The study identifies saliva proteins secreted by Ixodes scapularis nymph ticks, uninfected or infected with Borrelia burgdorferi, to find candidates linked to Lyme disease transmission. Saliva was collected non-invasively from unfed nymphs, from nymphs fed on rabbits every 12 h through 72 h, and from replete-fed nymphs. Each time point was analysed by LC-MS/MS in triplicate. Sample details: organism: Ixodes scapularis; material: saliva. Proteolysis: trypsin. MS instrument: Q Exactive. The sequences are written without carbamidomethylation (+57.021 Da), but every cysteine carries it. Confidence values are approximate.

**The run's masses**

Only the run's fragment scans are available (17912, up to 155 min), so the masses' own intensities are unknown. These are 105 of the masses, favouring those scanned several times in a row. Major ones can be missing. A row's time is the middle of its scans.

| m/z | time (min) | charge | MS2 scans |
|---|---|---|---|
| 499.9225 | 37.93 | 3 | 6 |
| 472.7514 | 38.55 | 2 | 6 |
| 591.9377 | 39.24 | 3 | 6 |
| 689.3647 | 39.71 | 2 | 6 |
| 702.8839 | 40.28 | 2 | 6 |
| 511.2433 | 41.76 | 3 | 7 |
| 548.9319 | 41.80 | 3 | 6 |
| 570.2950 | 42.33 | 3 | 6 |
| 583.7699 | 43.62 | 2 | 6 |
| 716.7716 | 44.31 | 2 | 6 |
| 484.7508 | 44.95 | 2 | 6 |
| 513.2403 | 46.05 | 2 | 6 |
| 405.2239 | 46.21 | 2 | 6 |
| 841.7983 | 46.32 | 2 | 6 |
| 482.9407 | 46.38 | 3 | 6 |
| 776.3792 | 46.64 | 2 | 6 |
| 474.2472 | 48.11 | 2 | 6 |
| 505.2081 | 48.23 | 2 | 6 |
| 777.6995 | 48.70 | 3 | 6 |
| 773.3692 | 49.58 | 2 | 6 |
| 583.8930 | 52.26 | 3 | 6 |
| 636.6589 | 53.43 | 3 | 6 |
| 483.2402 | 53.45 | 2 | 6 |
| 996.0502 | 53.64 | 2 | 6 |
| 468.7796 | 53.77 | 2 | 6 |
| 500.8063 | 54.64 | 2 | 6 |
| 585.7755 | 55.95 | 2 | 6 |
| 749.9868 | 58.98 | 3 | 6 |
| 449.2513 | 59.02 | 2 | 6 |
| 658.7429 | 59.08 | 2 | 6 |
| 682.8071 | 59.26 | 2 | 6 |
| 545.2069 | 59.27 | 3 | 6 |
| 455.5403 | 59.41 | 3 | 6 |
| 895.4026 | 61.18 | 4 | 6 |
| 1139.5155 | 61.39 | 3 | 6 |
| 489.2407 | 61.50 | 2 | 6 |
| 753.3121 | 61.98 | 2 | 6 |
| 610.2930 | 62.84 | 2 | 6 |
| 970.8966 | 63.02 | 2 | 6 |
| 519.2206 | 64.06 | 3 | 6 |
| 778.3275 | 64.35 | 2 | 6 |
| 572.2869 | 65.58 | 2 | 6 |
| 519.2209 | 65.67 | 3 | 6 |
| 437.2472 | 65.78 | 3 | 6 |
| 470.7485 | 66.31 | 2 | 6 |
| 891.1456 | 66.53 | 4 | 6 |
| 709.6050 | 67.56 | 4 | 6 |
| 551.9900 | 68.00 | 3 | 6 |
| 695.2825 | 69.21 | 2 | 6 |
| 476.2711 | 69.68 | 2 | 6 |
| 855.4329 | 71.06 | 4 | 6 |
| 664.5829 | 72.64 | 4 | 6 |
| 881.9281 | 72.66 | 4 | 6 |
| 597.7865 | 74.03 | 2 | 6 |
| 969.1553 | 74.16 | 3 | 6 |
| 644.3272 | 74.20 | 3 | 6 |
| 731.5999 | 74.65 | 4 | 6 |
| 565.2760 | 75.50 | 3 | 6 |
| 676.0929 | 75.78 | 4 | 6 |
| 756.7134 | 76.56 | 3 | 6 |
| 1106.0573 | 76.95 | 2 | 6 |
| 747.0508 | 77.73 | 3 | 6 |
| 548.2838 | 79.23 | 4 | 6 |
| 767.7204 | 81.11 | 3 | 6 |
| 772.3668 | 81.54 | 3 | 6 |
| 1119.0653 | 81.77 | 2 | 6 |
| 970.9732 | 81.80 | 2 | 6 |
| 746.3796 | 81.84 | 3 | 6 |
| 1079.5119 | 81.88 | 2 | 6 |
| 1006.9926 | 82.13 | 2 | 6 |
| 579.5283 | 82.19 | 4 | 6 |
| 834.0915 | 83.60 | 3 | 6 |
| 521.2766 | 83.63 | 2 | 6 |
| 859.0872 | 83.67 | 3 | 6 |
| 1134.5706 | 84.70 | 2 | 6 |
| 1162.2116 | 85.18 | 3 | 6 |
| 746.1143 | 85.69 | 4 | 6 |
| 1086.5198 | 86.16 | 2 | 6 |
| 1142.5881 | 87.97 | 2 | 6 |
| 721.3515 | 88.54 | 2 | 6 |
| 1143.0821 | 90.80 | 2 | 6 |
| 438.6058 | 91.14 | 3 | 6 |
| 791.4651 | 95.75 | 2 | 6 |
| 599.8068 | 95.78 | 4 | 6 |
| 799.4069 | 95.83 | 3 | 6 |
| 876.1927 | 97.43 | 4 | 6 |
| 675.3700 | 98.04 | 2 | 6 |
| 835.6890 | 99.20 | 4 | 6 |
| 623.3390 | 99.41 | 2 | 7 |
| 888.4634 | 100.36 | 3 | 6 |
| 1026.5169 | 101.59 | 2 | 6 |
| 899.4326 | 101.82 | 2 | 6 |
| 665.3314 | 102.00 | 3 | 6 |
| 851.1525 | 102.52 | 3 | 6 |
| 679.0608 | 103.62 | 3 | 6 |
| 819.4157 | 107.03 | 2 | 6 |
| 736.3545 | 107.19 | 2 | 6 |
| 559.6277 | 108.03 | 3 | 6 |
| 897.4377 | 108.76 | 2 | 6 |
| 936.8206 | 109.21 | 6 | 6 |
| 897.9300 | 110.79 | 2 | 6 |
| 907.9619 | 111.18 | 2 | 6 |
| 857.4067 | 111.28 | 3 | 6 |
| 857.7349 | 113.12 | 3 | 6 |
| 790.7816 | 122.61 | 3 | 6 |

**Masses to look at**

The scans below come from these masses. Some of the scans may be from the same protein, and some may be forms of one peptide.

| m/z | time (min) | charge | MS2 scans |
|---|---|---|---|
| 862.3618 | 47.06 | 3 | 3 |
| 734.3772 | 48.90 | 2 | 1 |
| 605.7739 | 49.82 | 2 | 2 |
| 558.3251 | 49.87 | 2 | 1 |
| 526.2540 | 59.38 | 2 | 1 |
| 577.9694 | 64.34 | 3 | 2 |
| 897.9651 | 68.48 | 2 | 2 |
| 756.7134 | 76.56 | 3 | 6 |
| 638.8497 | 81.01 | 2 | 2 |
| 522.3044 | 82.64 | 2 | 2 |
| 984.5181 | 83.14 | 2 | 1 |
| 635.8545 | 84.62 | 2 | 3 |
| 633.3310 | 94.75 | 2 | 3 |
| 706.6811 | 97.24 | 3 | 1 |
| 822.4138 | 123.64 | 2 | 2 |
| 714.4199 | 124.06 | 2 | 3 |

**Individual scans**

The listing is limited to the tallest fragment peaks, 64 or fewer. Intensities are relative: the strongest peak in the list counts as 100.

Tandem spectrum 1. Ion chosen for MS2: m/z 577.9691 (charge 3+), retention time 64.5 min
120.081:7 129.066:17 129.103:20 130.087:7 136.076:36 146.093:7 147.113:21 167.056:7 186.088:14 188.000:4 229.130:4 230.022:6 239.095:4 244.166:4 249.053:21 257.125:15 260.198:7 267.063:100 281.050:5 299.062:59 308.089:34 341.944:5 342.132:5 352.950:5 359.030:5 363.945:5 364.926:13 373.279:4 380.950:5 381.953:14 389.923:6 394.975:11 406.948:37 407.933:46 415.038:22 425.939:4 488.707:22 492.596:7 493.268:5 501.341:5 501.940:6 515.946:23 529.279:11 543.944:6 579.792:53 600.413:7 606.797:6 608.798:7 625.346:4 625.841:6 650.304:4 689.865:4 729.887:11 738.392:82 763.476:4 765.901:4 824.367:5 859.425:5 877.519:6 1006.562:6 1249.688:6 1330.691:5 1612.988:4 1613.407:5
Annotation: 738.392 is y12(2+); 136.076 is immonium Y; 147.113 is y1; 129.103 is y1-H2O; 129.066 is b2; 257.125 is b3; 729.887 is y12-NH3(2+); 260.198 is y2; 492.596 is y12(3+); 130.087 is y1-NH3; 600.413 is y5; 1006.562 is y8; 877.519 is y7; 1249.688 is y10; 342.132 is int(PED); 501.341 is y4; 689.865 is y11(2+); 373.279 is y3; 229.130 is a3; 763.476 is y6; 625.346 is y10(2+)
Putative peptide: AGQPEDKENYVQLLK, probability 99%

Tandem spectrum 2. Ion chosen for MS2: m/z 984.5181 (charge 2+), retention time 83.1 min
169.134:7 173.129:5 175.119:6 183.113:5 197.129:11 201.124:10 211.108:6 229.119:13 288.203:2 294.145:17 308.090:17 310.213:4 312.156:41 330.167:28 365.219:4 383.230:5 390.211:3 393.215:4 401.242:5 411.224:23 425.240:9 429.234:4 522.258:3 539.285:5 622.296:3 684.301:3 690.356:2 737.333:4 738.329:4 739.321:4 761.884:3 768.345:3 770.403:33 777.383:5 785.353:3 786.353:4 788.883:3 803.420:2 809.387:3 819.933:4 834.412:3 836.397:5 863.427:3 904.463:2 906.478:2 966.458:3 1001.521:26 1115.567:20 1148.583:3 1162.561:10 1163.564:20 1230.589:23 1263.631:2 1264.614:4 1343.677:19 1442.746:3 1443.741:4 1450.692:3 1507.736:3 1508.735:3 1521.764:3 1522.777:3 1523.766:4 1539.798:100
Annotation: 1539.798 is y13; 312.156 is b3-H2O; 770.403 is y13(2+); 330.167 is b3; 1001.521 is y8; 1230.589 is y10; 411.224 is b4-H2O; 1115.567 is y9; 1343.677 is y11; 229.119 is b2; 197.129 is int(VP); 201.124 is a2; 425.240 is int(PVID); 169.134 is int(VP-CO); 211.108 is b2-H2O; 175.119 is y1; 539.285 is int(PVIDN); 401.242 is a4; 310.213 is int(PVI); 1443.741 is y12 M+1; 429.234 is b4; 819.933 is y14(2+); 1442.746 is y12; 1522.777 is y13-NH3; 761.884 is y13-NH3(2+); 1148.583 is b11-NH3; 288.203 is y2; 803.420 is y6; 904.463 is y7
Putative peptide: EVTVPVIDNPTCQNLLR, probability 99%

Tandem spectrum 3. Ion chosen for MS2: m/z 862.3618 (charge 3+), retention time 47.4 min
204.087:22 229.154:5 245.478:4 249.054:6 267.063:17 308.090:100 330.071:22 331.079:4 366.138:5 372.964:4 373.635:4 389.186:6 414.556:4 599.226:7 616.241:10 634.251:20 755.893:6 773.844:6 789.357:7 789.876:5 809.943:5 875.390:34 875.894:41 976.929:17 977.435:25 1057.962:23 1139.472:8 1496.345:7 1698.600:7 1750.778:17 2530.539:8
Annotation: no assignments
Putative peptide: unknown

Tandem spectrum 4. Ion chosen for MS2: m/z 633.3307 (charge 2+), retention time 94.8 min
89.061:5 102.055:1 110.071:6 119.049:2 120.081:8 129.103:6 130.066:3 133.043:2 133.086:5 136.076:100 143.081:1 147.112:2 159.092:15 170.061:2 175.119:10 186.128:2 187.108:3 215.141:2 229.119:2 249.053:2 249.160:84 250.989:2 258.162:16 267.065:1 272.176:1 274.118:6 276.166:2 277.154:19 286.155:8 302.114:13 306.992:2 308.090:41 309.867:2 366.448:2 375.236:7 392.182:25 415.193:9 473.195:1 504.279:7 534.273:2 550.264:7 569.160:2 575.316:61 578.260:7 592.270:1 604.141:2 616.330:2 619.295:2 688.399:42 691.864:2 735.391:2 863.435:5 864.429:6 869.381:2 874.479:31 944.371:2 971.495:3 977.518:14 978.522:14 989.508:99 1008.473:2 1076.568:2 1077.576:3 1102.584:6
Annotation: 136.076 is immonium Y; 989.508 is y8; 249.160 is a2; 575.316 is y5; 688.399 is y6; 874.479 is y7; 392.182 is b3; 277.154 is b2; 159.092 is immonium W; 302.114 is int(DW); 175.119 is y1; 375.236 is y3; 504.279 is y4; 578.260 is b4; 550.264 is a4; 274.118 is int(DW-CO); 1102.584 is y9; 971.495 is y8-H2O; 276.166 is y2; 229.119 is int(ID); 102.055 is immonium E
Putative peptide: YIDWIAEVTR, probability 99%

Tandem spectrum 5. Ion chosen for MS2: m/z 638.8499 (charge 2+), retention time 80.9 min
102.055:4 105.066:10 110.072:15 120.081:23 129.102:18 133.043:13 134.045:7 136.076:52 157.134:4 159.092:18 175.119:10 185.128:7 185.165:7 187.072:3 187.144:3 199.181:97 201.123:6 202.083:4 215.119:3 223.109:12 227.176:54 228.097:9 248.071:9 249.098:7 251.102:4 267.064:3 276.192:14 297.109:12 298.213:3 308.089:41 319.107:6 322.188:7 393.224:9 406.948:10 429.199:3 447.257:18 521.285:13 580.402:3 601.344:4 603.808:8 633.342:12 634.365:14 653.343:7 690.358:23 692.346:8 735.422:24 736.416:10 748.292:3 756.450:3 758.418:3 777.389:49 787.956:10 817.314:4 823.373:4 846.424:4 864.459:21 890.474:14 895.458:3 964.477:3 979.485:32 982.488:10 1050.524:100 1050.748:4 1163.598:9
Annotation: 1050.524 is y9; 199.181 is a2; 227.176 is b2; 979.485 is y8; 735.422 is y6; 120.081 is immonium F; 864.459 is y7; 634.365 is y5; 521.285 is y4; 175.119 is y1; 1163.598 is y10; 393.224 is y3; 185.128 is int(LA); 322.188 is y2; 157.134 is int(LA-CO); 102.055 is immonium E; 429.199 is int(LADE); 187.072 is int(AD); 298.213 is b3
Putative peptide: LLADETLQAFR, probability 99%

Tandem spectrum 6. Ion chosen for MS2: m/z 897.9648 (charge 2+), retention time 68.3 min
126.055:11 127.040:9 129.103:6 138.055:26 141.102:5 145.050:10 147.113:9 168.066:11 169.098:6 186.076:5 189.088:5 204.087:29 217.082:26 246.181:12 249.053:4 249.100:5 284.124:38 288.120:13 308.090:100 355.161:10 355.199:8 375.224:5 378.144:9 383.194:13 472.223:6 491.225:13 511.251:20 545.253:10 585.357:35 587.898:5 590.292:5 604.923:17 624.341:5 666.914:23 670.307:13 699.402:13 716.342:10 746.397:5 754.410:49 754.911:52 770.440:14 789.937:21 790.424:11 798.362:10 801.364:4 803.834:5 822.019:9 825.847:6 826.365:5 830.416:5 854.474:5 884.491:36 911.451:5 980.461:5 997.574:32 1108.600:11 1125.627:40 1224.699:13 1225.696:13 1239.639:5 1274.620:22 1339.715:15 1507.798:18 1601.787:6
Annotation: 754.911 is y14(2+) M+1; 754.410 is y14(2+); 1125.627 is y10; 284.124 is int(PAD); 884.491 is y8; 585.357 is y5; 997.574 is y9; 217.082 is b2; 789.937 is y15(2+); 511.251 is int(PADVQ); 1507.798 is y14; 1339.715 is y12; 770.440 is y7; 1225.696 is y11 M+1; 1224.699 is y11; 288.120 is b3; 383.194 is int(PADV); 699.402 is y6; 670.307 is b7; 246.181 is y2; 1108.600 is y10-NH3; 355.161 is int(APAD); 798.362 is b8; 147.113 is y1; 129.103 is y1-H2O; 169.098 is int(AP); 911.451 is b9; 189.088 is a2; 141.102 is int(AP-CO); 375.224 is y3
Putative peptide: SEAPADVQINANPIEVK, probability 99%

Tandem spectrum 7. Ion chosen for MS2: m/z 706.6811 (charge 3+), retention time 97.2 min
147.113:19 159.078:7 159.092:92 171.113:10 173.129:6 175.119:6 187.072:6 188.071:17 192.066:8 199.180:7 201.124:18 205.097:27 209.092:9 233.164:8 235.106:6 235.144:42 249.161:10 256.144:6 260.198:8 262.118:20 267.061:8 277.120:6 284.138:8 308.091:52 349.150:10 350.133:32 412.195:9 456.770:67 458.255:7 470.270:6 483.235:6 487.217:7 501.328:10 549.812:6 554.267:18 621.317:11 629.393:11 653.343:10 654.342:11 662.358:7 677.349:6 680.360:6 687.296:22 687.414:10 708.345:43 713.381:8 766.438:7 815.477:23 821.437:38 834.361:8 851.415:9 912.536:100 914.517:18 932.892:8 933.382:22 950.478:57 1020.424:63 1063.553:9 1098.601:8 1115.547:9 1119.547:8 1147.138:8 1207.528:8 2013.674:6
Annotation: 912.536 is y8; 159.092 is immonium W; 456.770 is y8(2+); 1020.424 is b10; 815.477 is y7; 687.296 is b7; 147.113 is y1; 629.393 is y6; 653.343 is int(PWQAAV); 834.361 is b8; 260.198 is y2; 1098.601 is y9; 487.217 is b5; 483.235 is int(PWQA); 235.106 is b5-H2O(2+); 549.812 is y9(2+)
Putative peptide: DGKGEAEFGEWPWQAAVLK, probability 99%
Apparently also in the isolation window: SDFLEISYPWR/2 at m/z 706.85, with 175.119 is y1; 350.133 is b3; 458.255 is y3; 621.317 is y4; 708.345 is y5; 821.437 is y6; 950.478 is y7; 1063.553 is y8

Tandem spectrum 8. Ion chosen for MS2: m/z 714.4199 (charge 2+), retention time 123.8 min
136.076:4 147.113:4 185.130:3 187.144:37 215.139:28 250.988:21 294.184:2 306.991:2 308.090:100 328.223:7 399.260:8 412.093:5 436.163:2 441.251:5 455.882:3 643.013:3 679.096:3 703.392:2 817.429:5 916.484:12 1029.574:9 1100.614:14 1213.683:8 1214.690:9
Annotation: 187.144 is a2; 215.139 is b2; 1100.614 is y9; 916.484 is y7; 1029.574 is y8; 1214.690 is y10 M+1; 1213.683 is y10; 399.260 is b4; 328.223 is b3; 441.251 is y3; 817.429 is y6; 136.076 is immonium Y; 147.113 is y1; 185.130 is int(LA); 703.392 is y5; 294.184 is y2
Putative peptide: TLLALVNYVFFK, probability 99%

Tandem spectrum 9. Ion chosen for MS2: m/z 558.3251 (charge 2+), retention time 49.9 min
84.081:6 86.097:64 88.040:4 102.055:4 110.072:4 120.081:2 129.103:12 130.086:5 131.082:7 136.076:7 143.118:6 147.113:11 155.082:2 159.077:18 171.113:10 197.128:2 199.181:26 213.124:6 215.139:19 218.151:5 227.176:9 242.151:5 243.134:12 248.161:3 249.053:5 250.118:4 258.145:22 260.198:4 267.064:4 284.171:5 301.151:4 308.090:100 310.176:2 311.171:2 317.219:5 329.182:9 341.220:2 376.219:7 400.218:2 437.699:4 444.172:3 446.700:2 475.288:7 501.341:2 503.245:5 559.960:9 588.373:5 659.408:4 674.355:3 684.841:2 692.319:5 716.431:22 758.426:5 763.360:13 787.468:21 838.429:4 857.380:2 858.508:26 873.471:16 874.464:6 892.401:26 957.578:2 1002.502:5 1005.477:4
Annotation: 86.097 is immonium L/I; 858.508 is y9; 258.145 is b3; 716.431 is y7; 787.468 is y8; 159.077 is b2; 129.103 is y1-H2O; 147.113 is y1; 329.182 is b4; 475.288 is y4; 376.219 is y3; 131.082 is a2; 84.081 is immonium K-NH3; 242.151 is int(AVA); 588.373 is y5; 130.086 is y1-NH3; 659.408 is y6; 248.161 is y2; 957.578 is y10; 341.220 is int(LVQ); 311.171 is b4-H2O; 400.218 is b5
Putative peptide: SAVAAGALVQTK, probability 99%

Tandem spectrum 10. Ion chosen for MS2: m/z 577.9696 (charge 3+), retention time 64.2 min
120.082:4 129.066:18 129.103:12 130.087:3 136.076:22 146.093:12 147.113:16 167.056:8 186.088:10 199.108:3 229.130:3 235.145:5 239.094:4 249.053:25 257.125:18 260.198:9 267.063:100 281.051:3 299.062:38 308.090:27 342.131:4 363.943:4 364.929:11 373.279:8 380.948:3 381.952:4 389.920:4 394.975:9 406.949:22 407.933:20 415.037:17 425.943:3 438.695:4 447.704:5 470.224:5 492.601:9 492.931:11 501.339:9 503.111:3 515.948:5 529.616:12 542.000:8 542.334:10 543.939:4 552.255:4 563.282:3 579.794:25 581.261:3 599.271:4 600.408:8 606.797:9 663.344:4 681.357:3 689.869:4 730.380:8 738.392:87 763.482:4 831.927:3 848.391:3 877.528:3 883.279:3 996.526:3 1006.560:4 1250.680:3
The same precursor as scan 1 and at about the same time. Shared peaks include scan 1's y4, y5, y6, y7, y8, y11(2+), y12(2+) and y12(3+).
Annotation: 738.392 is y12(2+); 136.076 is immonium Y; 257.125 is b3; 129.066 is b2; 147.113 is y1; 129.103 is y1-H2O; 492.931 is y12(3+) M+1; 501.339 is y4; 260.198 is y2; 492.601 is y12(3+); 373.279 is y3; 600.408 is y5; 470.224 is int(PEDK); 1006.560 is y8; 599.271 is int(PEDKE); 342.131 is int(PED); 689.869 is y11(2+); 763.482 is y6; 130.087 is y1-NH3; 877.528 is y7; 229.130 is a3; 681.357 is y11-NH3(2+)
Putative peptide: AGQPEDKENYVQLLK, probability 99%

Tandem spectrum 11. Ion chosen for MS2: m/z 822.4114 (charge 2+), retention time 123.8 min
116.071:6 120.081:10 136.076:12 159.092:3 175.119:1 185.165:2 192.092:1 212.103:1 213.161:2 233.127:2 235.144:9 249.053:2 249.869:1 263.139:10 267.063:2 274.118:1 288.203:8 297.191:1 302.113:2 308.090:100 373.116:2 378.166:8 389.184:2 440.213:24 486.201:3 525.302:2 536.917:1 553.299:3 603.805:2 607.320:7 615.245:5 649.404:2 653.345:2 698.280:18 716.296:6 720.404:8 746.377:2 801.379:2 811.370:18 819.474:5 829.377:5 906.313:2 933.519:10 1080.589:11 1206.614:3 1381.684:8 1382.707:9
Annotation: 136.076 is immonium Y; 1080.589 is y9; 263.139 is b2; 120.081 is immonium F; 933.519 is y8; 235.144 is a2; 288.203 is y2; 1381.684 is y11; 378.166 is b3; 720.404 is y6; 607.320 is y5; 819.474 is y7; 159.092 is immonium W; 175.119 is y1
Putative peptide: YVDWFNVLGFDLR, probability 90%

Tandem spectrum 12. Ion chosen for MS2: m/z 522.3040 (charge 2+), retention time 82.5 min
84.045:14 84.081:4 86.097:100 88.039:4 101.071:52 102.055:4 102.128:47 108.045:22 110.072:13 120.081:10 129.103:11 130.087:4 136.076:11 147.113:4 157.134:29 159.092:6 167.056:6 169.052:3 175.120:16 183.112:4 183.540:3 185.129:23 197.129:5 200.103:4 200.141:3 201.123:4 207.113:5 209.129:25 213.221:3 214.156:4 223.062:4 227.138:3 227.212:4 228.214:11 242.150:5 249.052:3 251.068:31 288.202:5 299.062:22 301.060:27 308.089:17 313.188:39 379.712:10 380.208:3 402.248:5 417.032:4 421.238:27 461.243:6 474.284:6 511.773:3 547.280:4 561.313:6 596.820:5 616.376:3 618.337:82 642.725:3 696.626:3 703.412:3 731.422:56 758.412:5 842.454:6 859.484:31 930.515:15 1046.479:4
Annotation: 86.097 is immonium L/I; 618.337 is y5; 731.422 is y6; 101.071 is immonium Q; 313.188 is b3; 859.484 is y7; 157.134 is a2; 421.238 is y7-H2O(2+); 185.129 is b2; 175.120 is y1; 930.515 is y8; 84.045 is immonium Q-NH3; 159.092 is immonium W; 561.313 is y4; 842.454 is y7-NH3; 474.284 is y3; 288.202 is y2; 242.150 is int(QL); 200.103 is int(AQ); 214.156 is int(QL-CO)
Putative peptide: LAQLGSWLR, probability 99%

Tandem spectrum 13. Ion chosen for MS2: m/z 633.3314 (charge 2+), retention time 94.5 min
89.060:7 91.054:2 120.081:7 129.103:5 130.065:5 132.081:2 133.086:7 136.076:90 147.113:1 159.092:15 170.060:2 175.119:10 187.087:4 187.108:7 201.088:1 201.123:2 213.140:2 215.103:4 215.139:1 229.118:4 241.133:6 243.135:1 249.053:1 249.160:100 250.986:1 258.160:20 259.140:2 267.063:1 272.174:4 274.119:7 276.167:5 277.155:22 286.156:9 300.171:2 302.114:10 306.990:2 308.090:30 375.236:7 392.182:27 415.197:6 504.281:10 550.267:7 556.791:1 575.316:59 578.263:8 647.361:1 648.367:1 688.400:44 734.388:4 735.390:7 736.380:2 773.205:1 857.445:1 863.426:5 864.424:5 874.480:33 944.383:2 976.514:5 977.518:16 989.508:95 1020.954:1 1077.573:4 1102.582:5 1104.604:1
The same precursor as scan 4 and at about the same time. Recurring here: scan 4's y2, y3, y4, y5, y6, y7, y8 and y9.
Annotation: 249.160 is a2; 989.508 is y8; 136.076 is immonium Y; 575.316 is y5; 688.400 is y6; 874.480 is y7; 392.182 is b3; 277.155 is b2; 159.092 is immonium W; 302.114 is int(DW); 504.281 is y4; 175.119 is y1; 578.263 is b4; 274.119 is int(DW-CO); 550.267 is a4; 375.236 is y3; 415.197 is int(IDW); 1102.582 is y9; 276.167 is y2; 272.174 is int(WI-CO); 229.118 is int(ID); 300.171 is int(WI); 201.123 is int(VT); 857.445 is y7-NH3; 201.088 is int(AE)
Putative peptide: YIDWIAEVTR, probability 99%

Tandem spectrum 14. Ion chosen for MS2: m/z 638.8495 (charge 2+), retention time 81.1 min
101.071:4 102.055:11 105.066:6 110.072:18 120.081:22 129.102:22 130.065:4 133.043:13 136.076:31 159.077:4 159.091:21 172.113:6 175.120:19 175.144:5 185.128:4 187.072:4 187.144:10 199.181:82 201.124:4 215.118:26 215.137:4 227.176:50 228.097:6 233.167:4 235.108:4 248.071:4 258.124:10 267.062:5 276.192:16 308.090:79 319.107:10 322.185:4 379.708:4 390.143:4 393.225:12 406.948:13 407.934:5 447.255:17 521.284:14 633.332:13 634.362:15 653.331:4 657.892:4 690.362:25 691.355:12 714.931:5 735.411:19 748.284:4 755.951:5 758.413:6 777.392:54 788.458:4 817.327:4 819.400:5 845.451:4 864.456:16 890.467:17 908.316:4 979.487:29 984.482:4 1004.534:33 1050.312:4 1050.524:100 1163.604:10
The same precursor as scan 5 and at about the same time. Shared peaks include that scan's y3, y4, y5, y6, y7, y8, y9 and y10.
Annotation: 1050.524 is y9; 199.181 is a2; 227.176 is b2; 979.487 is y8; 120.081 is immonium F; 175.120 is y1; 735.411 is y6; 864.456 is y7; 634.362 is y5; 521.284 is y4; 393.225 is y3; 102.055 is immonium E; 1163.604 is y10; 322.185 is y2; 101.071 is immonium Q
Putative peptide: LLADETLQAFR, probability 99%

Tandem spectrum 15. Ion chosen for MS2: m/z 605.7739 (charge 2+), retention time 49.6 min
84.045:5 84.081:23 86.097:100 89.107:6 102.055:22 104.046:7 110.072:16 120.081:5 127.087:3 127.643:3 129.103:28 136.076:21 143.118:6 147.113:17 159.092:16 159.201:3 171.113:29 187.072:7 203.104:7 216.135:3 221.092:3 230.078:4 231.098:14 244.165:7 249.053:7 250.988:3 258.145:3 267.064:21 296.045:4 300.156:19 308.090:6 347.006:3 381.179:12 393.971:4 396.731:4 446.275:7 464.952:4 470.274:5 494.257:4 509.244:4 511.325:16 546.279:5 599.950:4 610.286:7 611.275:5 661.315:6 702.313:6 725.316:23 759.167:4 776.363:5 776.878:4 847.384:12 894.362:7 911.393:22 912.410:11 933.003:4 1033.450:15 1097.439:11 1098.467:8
Annotation: 86.097 is immonium L/I; 171.113 is b2; 129.103 is y1-H2O; 84.081 is immonium K-NH3; 725.316 is y6; 102.055 is immonium E; 911.393 is y7; 300.156 is b3; 147.113 is y1; 159.092 is immonium W; 381.179 is y3; 187.072 is int(GE); 610.286 is y5; 894.362 is y7-NH3; 143.118 is a2; 661.315 is y6-CH4SO; 702.313 is b6; 84.045 is immonium E-H2O; 509.244 is y4
Putative peptide: LGEWDTQSM[Oxidation]K, probability 99%

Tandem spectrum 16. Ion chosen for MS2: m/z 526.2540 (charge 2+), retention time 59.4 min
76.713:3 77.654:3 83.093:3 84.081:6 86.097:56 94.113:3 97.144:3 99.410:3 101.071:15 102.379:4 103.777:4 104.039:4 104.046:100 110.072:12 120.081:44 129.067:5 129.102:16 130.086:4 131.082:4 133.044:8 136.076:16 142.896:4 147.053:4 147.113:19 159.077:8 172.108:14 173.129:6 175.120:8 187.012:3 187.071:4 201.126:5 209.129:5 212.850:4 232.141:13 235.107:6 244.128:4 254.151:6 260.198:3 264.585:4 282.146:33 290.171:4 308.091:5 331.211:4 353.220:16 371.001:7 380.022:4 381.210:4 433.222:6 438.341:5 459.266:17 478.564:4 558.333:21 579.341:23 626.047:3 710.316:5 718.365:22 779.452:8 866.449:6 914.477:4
Annotation: 120.081 is immonium F; 718.365 is y6; 558.333 is y5; 459.266 is y4; 101.071 is immonium Q; 232.141 is y2; 133.044 is immonium C(cam); 175.120 is y1; 159.077 is a2; 433.222 is y7(2+); 331.211 is y3; 187.071 is b2
Putative peptide: ADFCVQVGR, probability 99%

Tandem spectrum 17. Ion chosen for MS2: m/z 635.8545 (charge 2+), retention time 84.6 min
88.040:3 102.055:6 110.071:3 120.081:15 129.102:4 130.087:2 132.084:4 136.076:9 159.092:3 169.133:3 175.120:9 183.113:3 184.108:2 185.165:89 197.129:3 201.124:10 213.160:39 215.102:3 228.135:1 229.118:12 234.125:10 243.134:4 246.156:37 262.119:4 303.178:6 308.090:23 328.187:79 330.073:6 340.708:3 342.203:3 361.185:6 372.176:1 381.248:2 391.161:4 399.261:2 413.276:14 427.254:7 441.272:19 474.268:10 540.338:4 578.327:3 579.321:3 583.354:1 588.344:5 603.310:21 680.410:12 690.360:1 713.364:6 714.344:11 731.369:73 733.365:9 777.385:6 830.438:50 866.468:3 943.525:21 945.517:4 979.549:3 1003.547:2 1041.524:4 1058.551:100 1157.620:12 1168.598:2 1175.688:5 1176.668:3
Annotation: 1058.551 is y9; 185.165 is a2; 328.187 is b3; 731.369 is y6; 830.438 is y7; 213.160 is b2; 246.156 is y2; 603.310 is y5; 943.525 is y8; 441.272 is b4; 413.276 is a4; 1157.620 is y10; 229.118 is int(DL); 714.344 is y6-NH3; 474.268 is y4; 201.124 is int(DL-CO); 175.120 is y1; 427.254 is int(VDLV); 361.185 is y3; 713.364 is y6-H2O; 102.055 is immonium E; 540.338 is b5; 243.134 is int(EL); 1041.524 is y9-NH3; 215.102 is int(VD); 88.040 is immonium D; 228.135 is int(VQ)
Putative peptide: IVDLVQELDAR, probability 99%

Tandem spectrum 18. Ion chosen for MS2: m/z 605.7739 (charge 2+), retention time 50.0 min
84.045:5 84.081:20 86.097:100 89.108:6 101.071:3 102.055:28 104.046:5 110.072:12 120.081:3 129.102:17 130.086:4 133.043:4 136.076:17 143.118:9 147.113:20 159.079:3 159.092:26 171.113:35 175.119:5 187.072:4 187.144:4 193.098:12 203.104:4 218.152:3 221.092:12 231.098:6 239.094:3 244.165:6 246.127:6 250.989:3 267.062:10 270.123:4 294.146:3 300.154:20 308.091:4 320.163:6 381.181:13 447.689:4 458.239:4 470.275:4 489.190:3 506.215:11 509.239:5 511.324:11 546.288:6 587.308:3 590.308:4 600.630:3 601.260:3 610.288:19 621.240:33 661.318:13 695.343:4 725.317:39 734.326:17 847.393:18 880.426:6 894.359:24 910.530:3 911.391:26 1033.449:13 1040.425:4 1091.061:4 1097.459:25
Same precursor as scan 15 and at about the same time. Recurring here: that scan's b2, b3, y1, y3, y4, y5, y6 and y7.
Annotation: 86.097 is immonium L/I; 725.317 is y6; 171.113 is b2; 102.055 is immonium E; 911.391 is y7; 159.092 is immonium W; 1097.459 is y9; 894.359 is y7-NH3; 300.154 is b3; 147.113 is y1; 84.081 is immonium K-NH3; 610.288 is y5; 847.393 is y7-CH4SO; 129.102 is y1-H2O; 381.181 is y3; 661.318 is y6-CH4SO; 143.118 is a2; 546.288 is y5-CH4SO; 509.239 is y4; 84.045 is immonium E-H2O; 187.072 is int(GE); 447.689 is y7-NH3(2+); 1040.425 is y8; 130.086 is y1-NH3; 294.146 is y2; 101.071 is immonium Q; 601.260 is b5
Putative peptide: LGEWDTQSM[Oxidation]K, probability 99%

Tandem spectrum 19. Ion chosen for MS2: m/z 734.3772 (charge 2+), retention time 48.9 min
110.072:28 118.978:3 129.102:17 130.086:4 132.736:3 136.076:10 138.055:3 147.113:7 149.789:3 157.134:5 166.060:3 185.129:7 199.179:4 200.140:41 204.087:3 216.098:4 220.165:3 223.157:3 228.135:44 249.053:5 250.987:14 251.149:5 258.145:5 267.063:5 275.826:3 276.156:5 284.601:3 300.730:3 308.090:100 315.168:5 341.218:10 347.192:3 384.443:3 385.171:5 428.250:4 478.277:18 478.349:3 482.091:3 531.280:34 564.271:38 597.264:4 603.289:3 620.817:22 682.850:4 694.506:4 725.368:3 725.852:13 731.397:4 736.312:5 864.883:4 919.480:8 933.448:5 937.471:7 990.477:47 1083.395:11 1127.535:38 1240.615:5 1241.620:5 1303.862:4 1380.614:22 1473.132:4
Annotation: 990.477 is y10; 228.135 is b2; 200.140 is a2; 564.271 is y11(2+); 1127.535 is y11; 531.280 is y5; 110.072 is immonium H; 620.817 is y12(2+); 478.277 is b4; 129.102 is y1-H2O; 725.852 is precursor-NH3(2+); 341.218 is b3; 147.113 is y1; 937.471 is b9; 1241.620 is y12 M+1; 258.145 is y2-H2O; 385.171 is int(PSAE); 276.156 is y2; 251.149 is int(IH); 933.448 is y9; 1240.615 is y12; 731.397 is y7; 130.086 is y1-NH3; 223.157 is int(IH-CO); 725.368 is precursor-H2O(2+); 347.192 is y3
Putative peptide: NIIHGSDSLPSAEK, probability 99%

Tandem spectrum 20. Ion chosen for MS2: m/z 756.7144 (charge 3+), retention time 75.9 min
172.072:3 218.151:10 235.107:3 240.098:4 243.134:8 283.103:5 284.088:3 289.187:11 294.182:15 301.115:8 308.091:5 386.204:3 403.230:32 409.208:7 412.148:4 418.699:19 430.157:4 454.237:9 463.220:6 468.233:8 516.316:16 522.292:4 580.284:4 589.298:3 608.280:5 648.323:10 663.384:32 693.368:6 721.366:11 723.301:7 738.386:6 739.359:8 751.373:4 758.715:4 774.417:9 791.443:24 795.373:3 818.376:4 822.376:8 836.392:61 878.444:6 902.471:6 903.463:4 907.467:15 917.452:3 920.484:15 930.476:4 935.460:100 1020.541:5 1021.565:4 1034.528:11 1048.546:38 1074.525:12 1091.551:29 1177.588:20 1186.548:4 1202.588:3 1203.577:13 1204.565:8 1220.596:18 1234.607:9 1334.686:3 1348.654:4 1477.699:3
Annotation: no assignments
Putative peptide: not identified

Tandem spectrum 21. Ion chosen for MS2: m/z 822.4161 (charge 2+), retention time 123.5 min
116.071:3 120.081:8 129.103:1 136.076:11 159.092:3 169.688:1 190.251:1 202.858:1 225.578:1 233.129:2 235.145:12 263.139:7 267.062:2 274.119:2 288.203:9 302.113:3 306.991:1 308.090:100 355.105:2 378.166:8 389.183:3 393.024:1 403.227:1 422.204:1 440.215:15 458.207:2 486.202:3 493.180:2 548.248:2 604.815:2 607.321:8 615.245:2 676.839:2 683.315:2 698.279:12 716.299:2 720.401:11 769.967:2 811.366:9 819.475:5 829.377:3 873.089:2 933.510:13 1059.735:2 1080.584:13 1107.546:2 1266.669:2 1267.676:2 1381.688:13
The same precursor as scan 11 and at about the same time. Shared peaks include that scan's b3, y2, y5, y6, y7, y8, y9 and y11.
Annotation: 1080.584 is y9; 1381.688 is y11; 933.510 is y8; 235.145 is a2; 136.076 is immonium Y; 720.401 is y6; 288.203 is y2; 120.081 is immonium F; 378.166 is b3; 607.321 is y5; 263.139 is b2; 819.475 is y7; 159.092 is immonium W; 1267.676 is y10 M+1; 1266.669 is y10; 548.248 is int(VDWF); 403.227 is y3
Putative peptide: YVDWFNVLGFDLR, probability 99%

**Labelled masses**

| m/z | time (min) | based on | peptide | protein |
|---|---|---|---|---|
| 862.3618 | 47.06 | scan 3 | not assigned | - |
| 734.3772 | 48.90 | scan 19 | NIIHGSDSLPSAEK | Nucleoside diphosphate kinase (A0A4D5S212) |
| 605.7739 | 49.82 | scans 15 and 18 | LGEWDTQSM[Oxidation]K | Putative trypsin (A0A4D5RJV5) |
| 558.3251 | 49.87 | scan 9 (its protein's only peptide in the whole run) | SAVAAGALVQTK | Histone, putative (B7QDV1) (rests on one peptide) |
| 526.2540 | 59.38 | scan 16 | ADFCVQVGR | Nucleoside diphosphate kinase (A0A4D5S212) |
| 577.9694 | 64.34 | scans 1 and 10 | AGQPEDKENYVQLLK | Chitinase, putative (B7P5R2) |
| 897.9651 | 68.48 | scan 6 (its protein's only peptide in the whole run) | SEAPADVQINANPIEVK | Secreted salivary gland peptide, putative (B7P5P7) (rests on one peptide) |
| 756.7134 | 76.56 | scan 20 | not assigned | - |
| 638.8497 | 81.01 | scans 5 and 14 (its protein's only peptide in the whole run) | LLADETLQAFR | Secreted metalloprotease, putative (B7Q2C0) (rests on one peptide) |
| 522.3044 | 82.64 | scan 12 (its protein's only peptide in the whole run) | LAQLGSWLR | Putative alpha-L-fucosidase (A0A4D5REP6) (rests on one peptide) |
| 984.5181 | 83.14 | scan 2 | EVTVPVIDNPTCQNLLR | Putative trypsin (A0A4D5RJV5) |
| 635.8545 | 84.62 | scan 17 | IVDLVQELDAR | Alpha-1-antiproteinase F (P23035) |
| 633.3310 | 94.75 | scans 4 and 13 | YIDWIAEVTR | Putative trypsin (A0A4D5RJV5) |
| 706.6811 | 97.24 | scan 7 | DGKGEAEFGEWPWQAAVLK | Putative trypsin (A0A4D5RJV5) |
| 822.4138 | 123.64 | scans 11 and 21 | YVDWFNVLGFDLR | Chitinase, putative (B7P5R2) |
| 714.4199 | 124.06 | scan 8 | TLLALVNYVFFK | Alpha-1-antiproteinase F (P23035) |

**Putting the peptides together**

- Scans 1, 10, 11 and 21: 2 peptides of Chitinase, putative (IscW_ISCW016323, B7P5R2). These scans cover residues 115-129 and 164-176 of its 357 residues.
- Scans 2, 4, 7, 13, 15 and 18: 4 peptides of Putative trypsin (A0A4D5RJV5). These scans cover residues 200-218, 260-269, 350-366 and 436-445 of its 455 residues.
- Scans 8 and 17: 2 peptides of Alpha-1-antiproteinase F (P23035, Oryctolagus cuniculus). These scans cover residues 188-210 of its 413 residues.
- Scans 16 and 19: 2 peptides of Nucleoside diphosphate kinase (A0A4D5S212). These scans cover residues 151-173 of its 197 residues.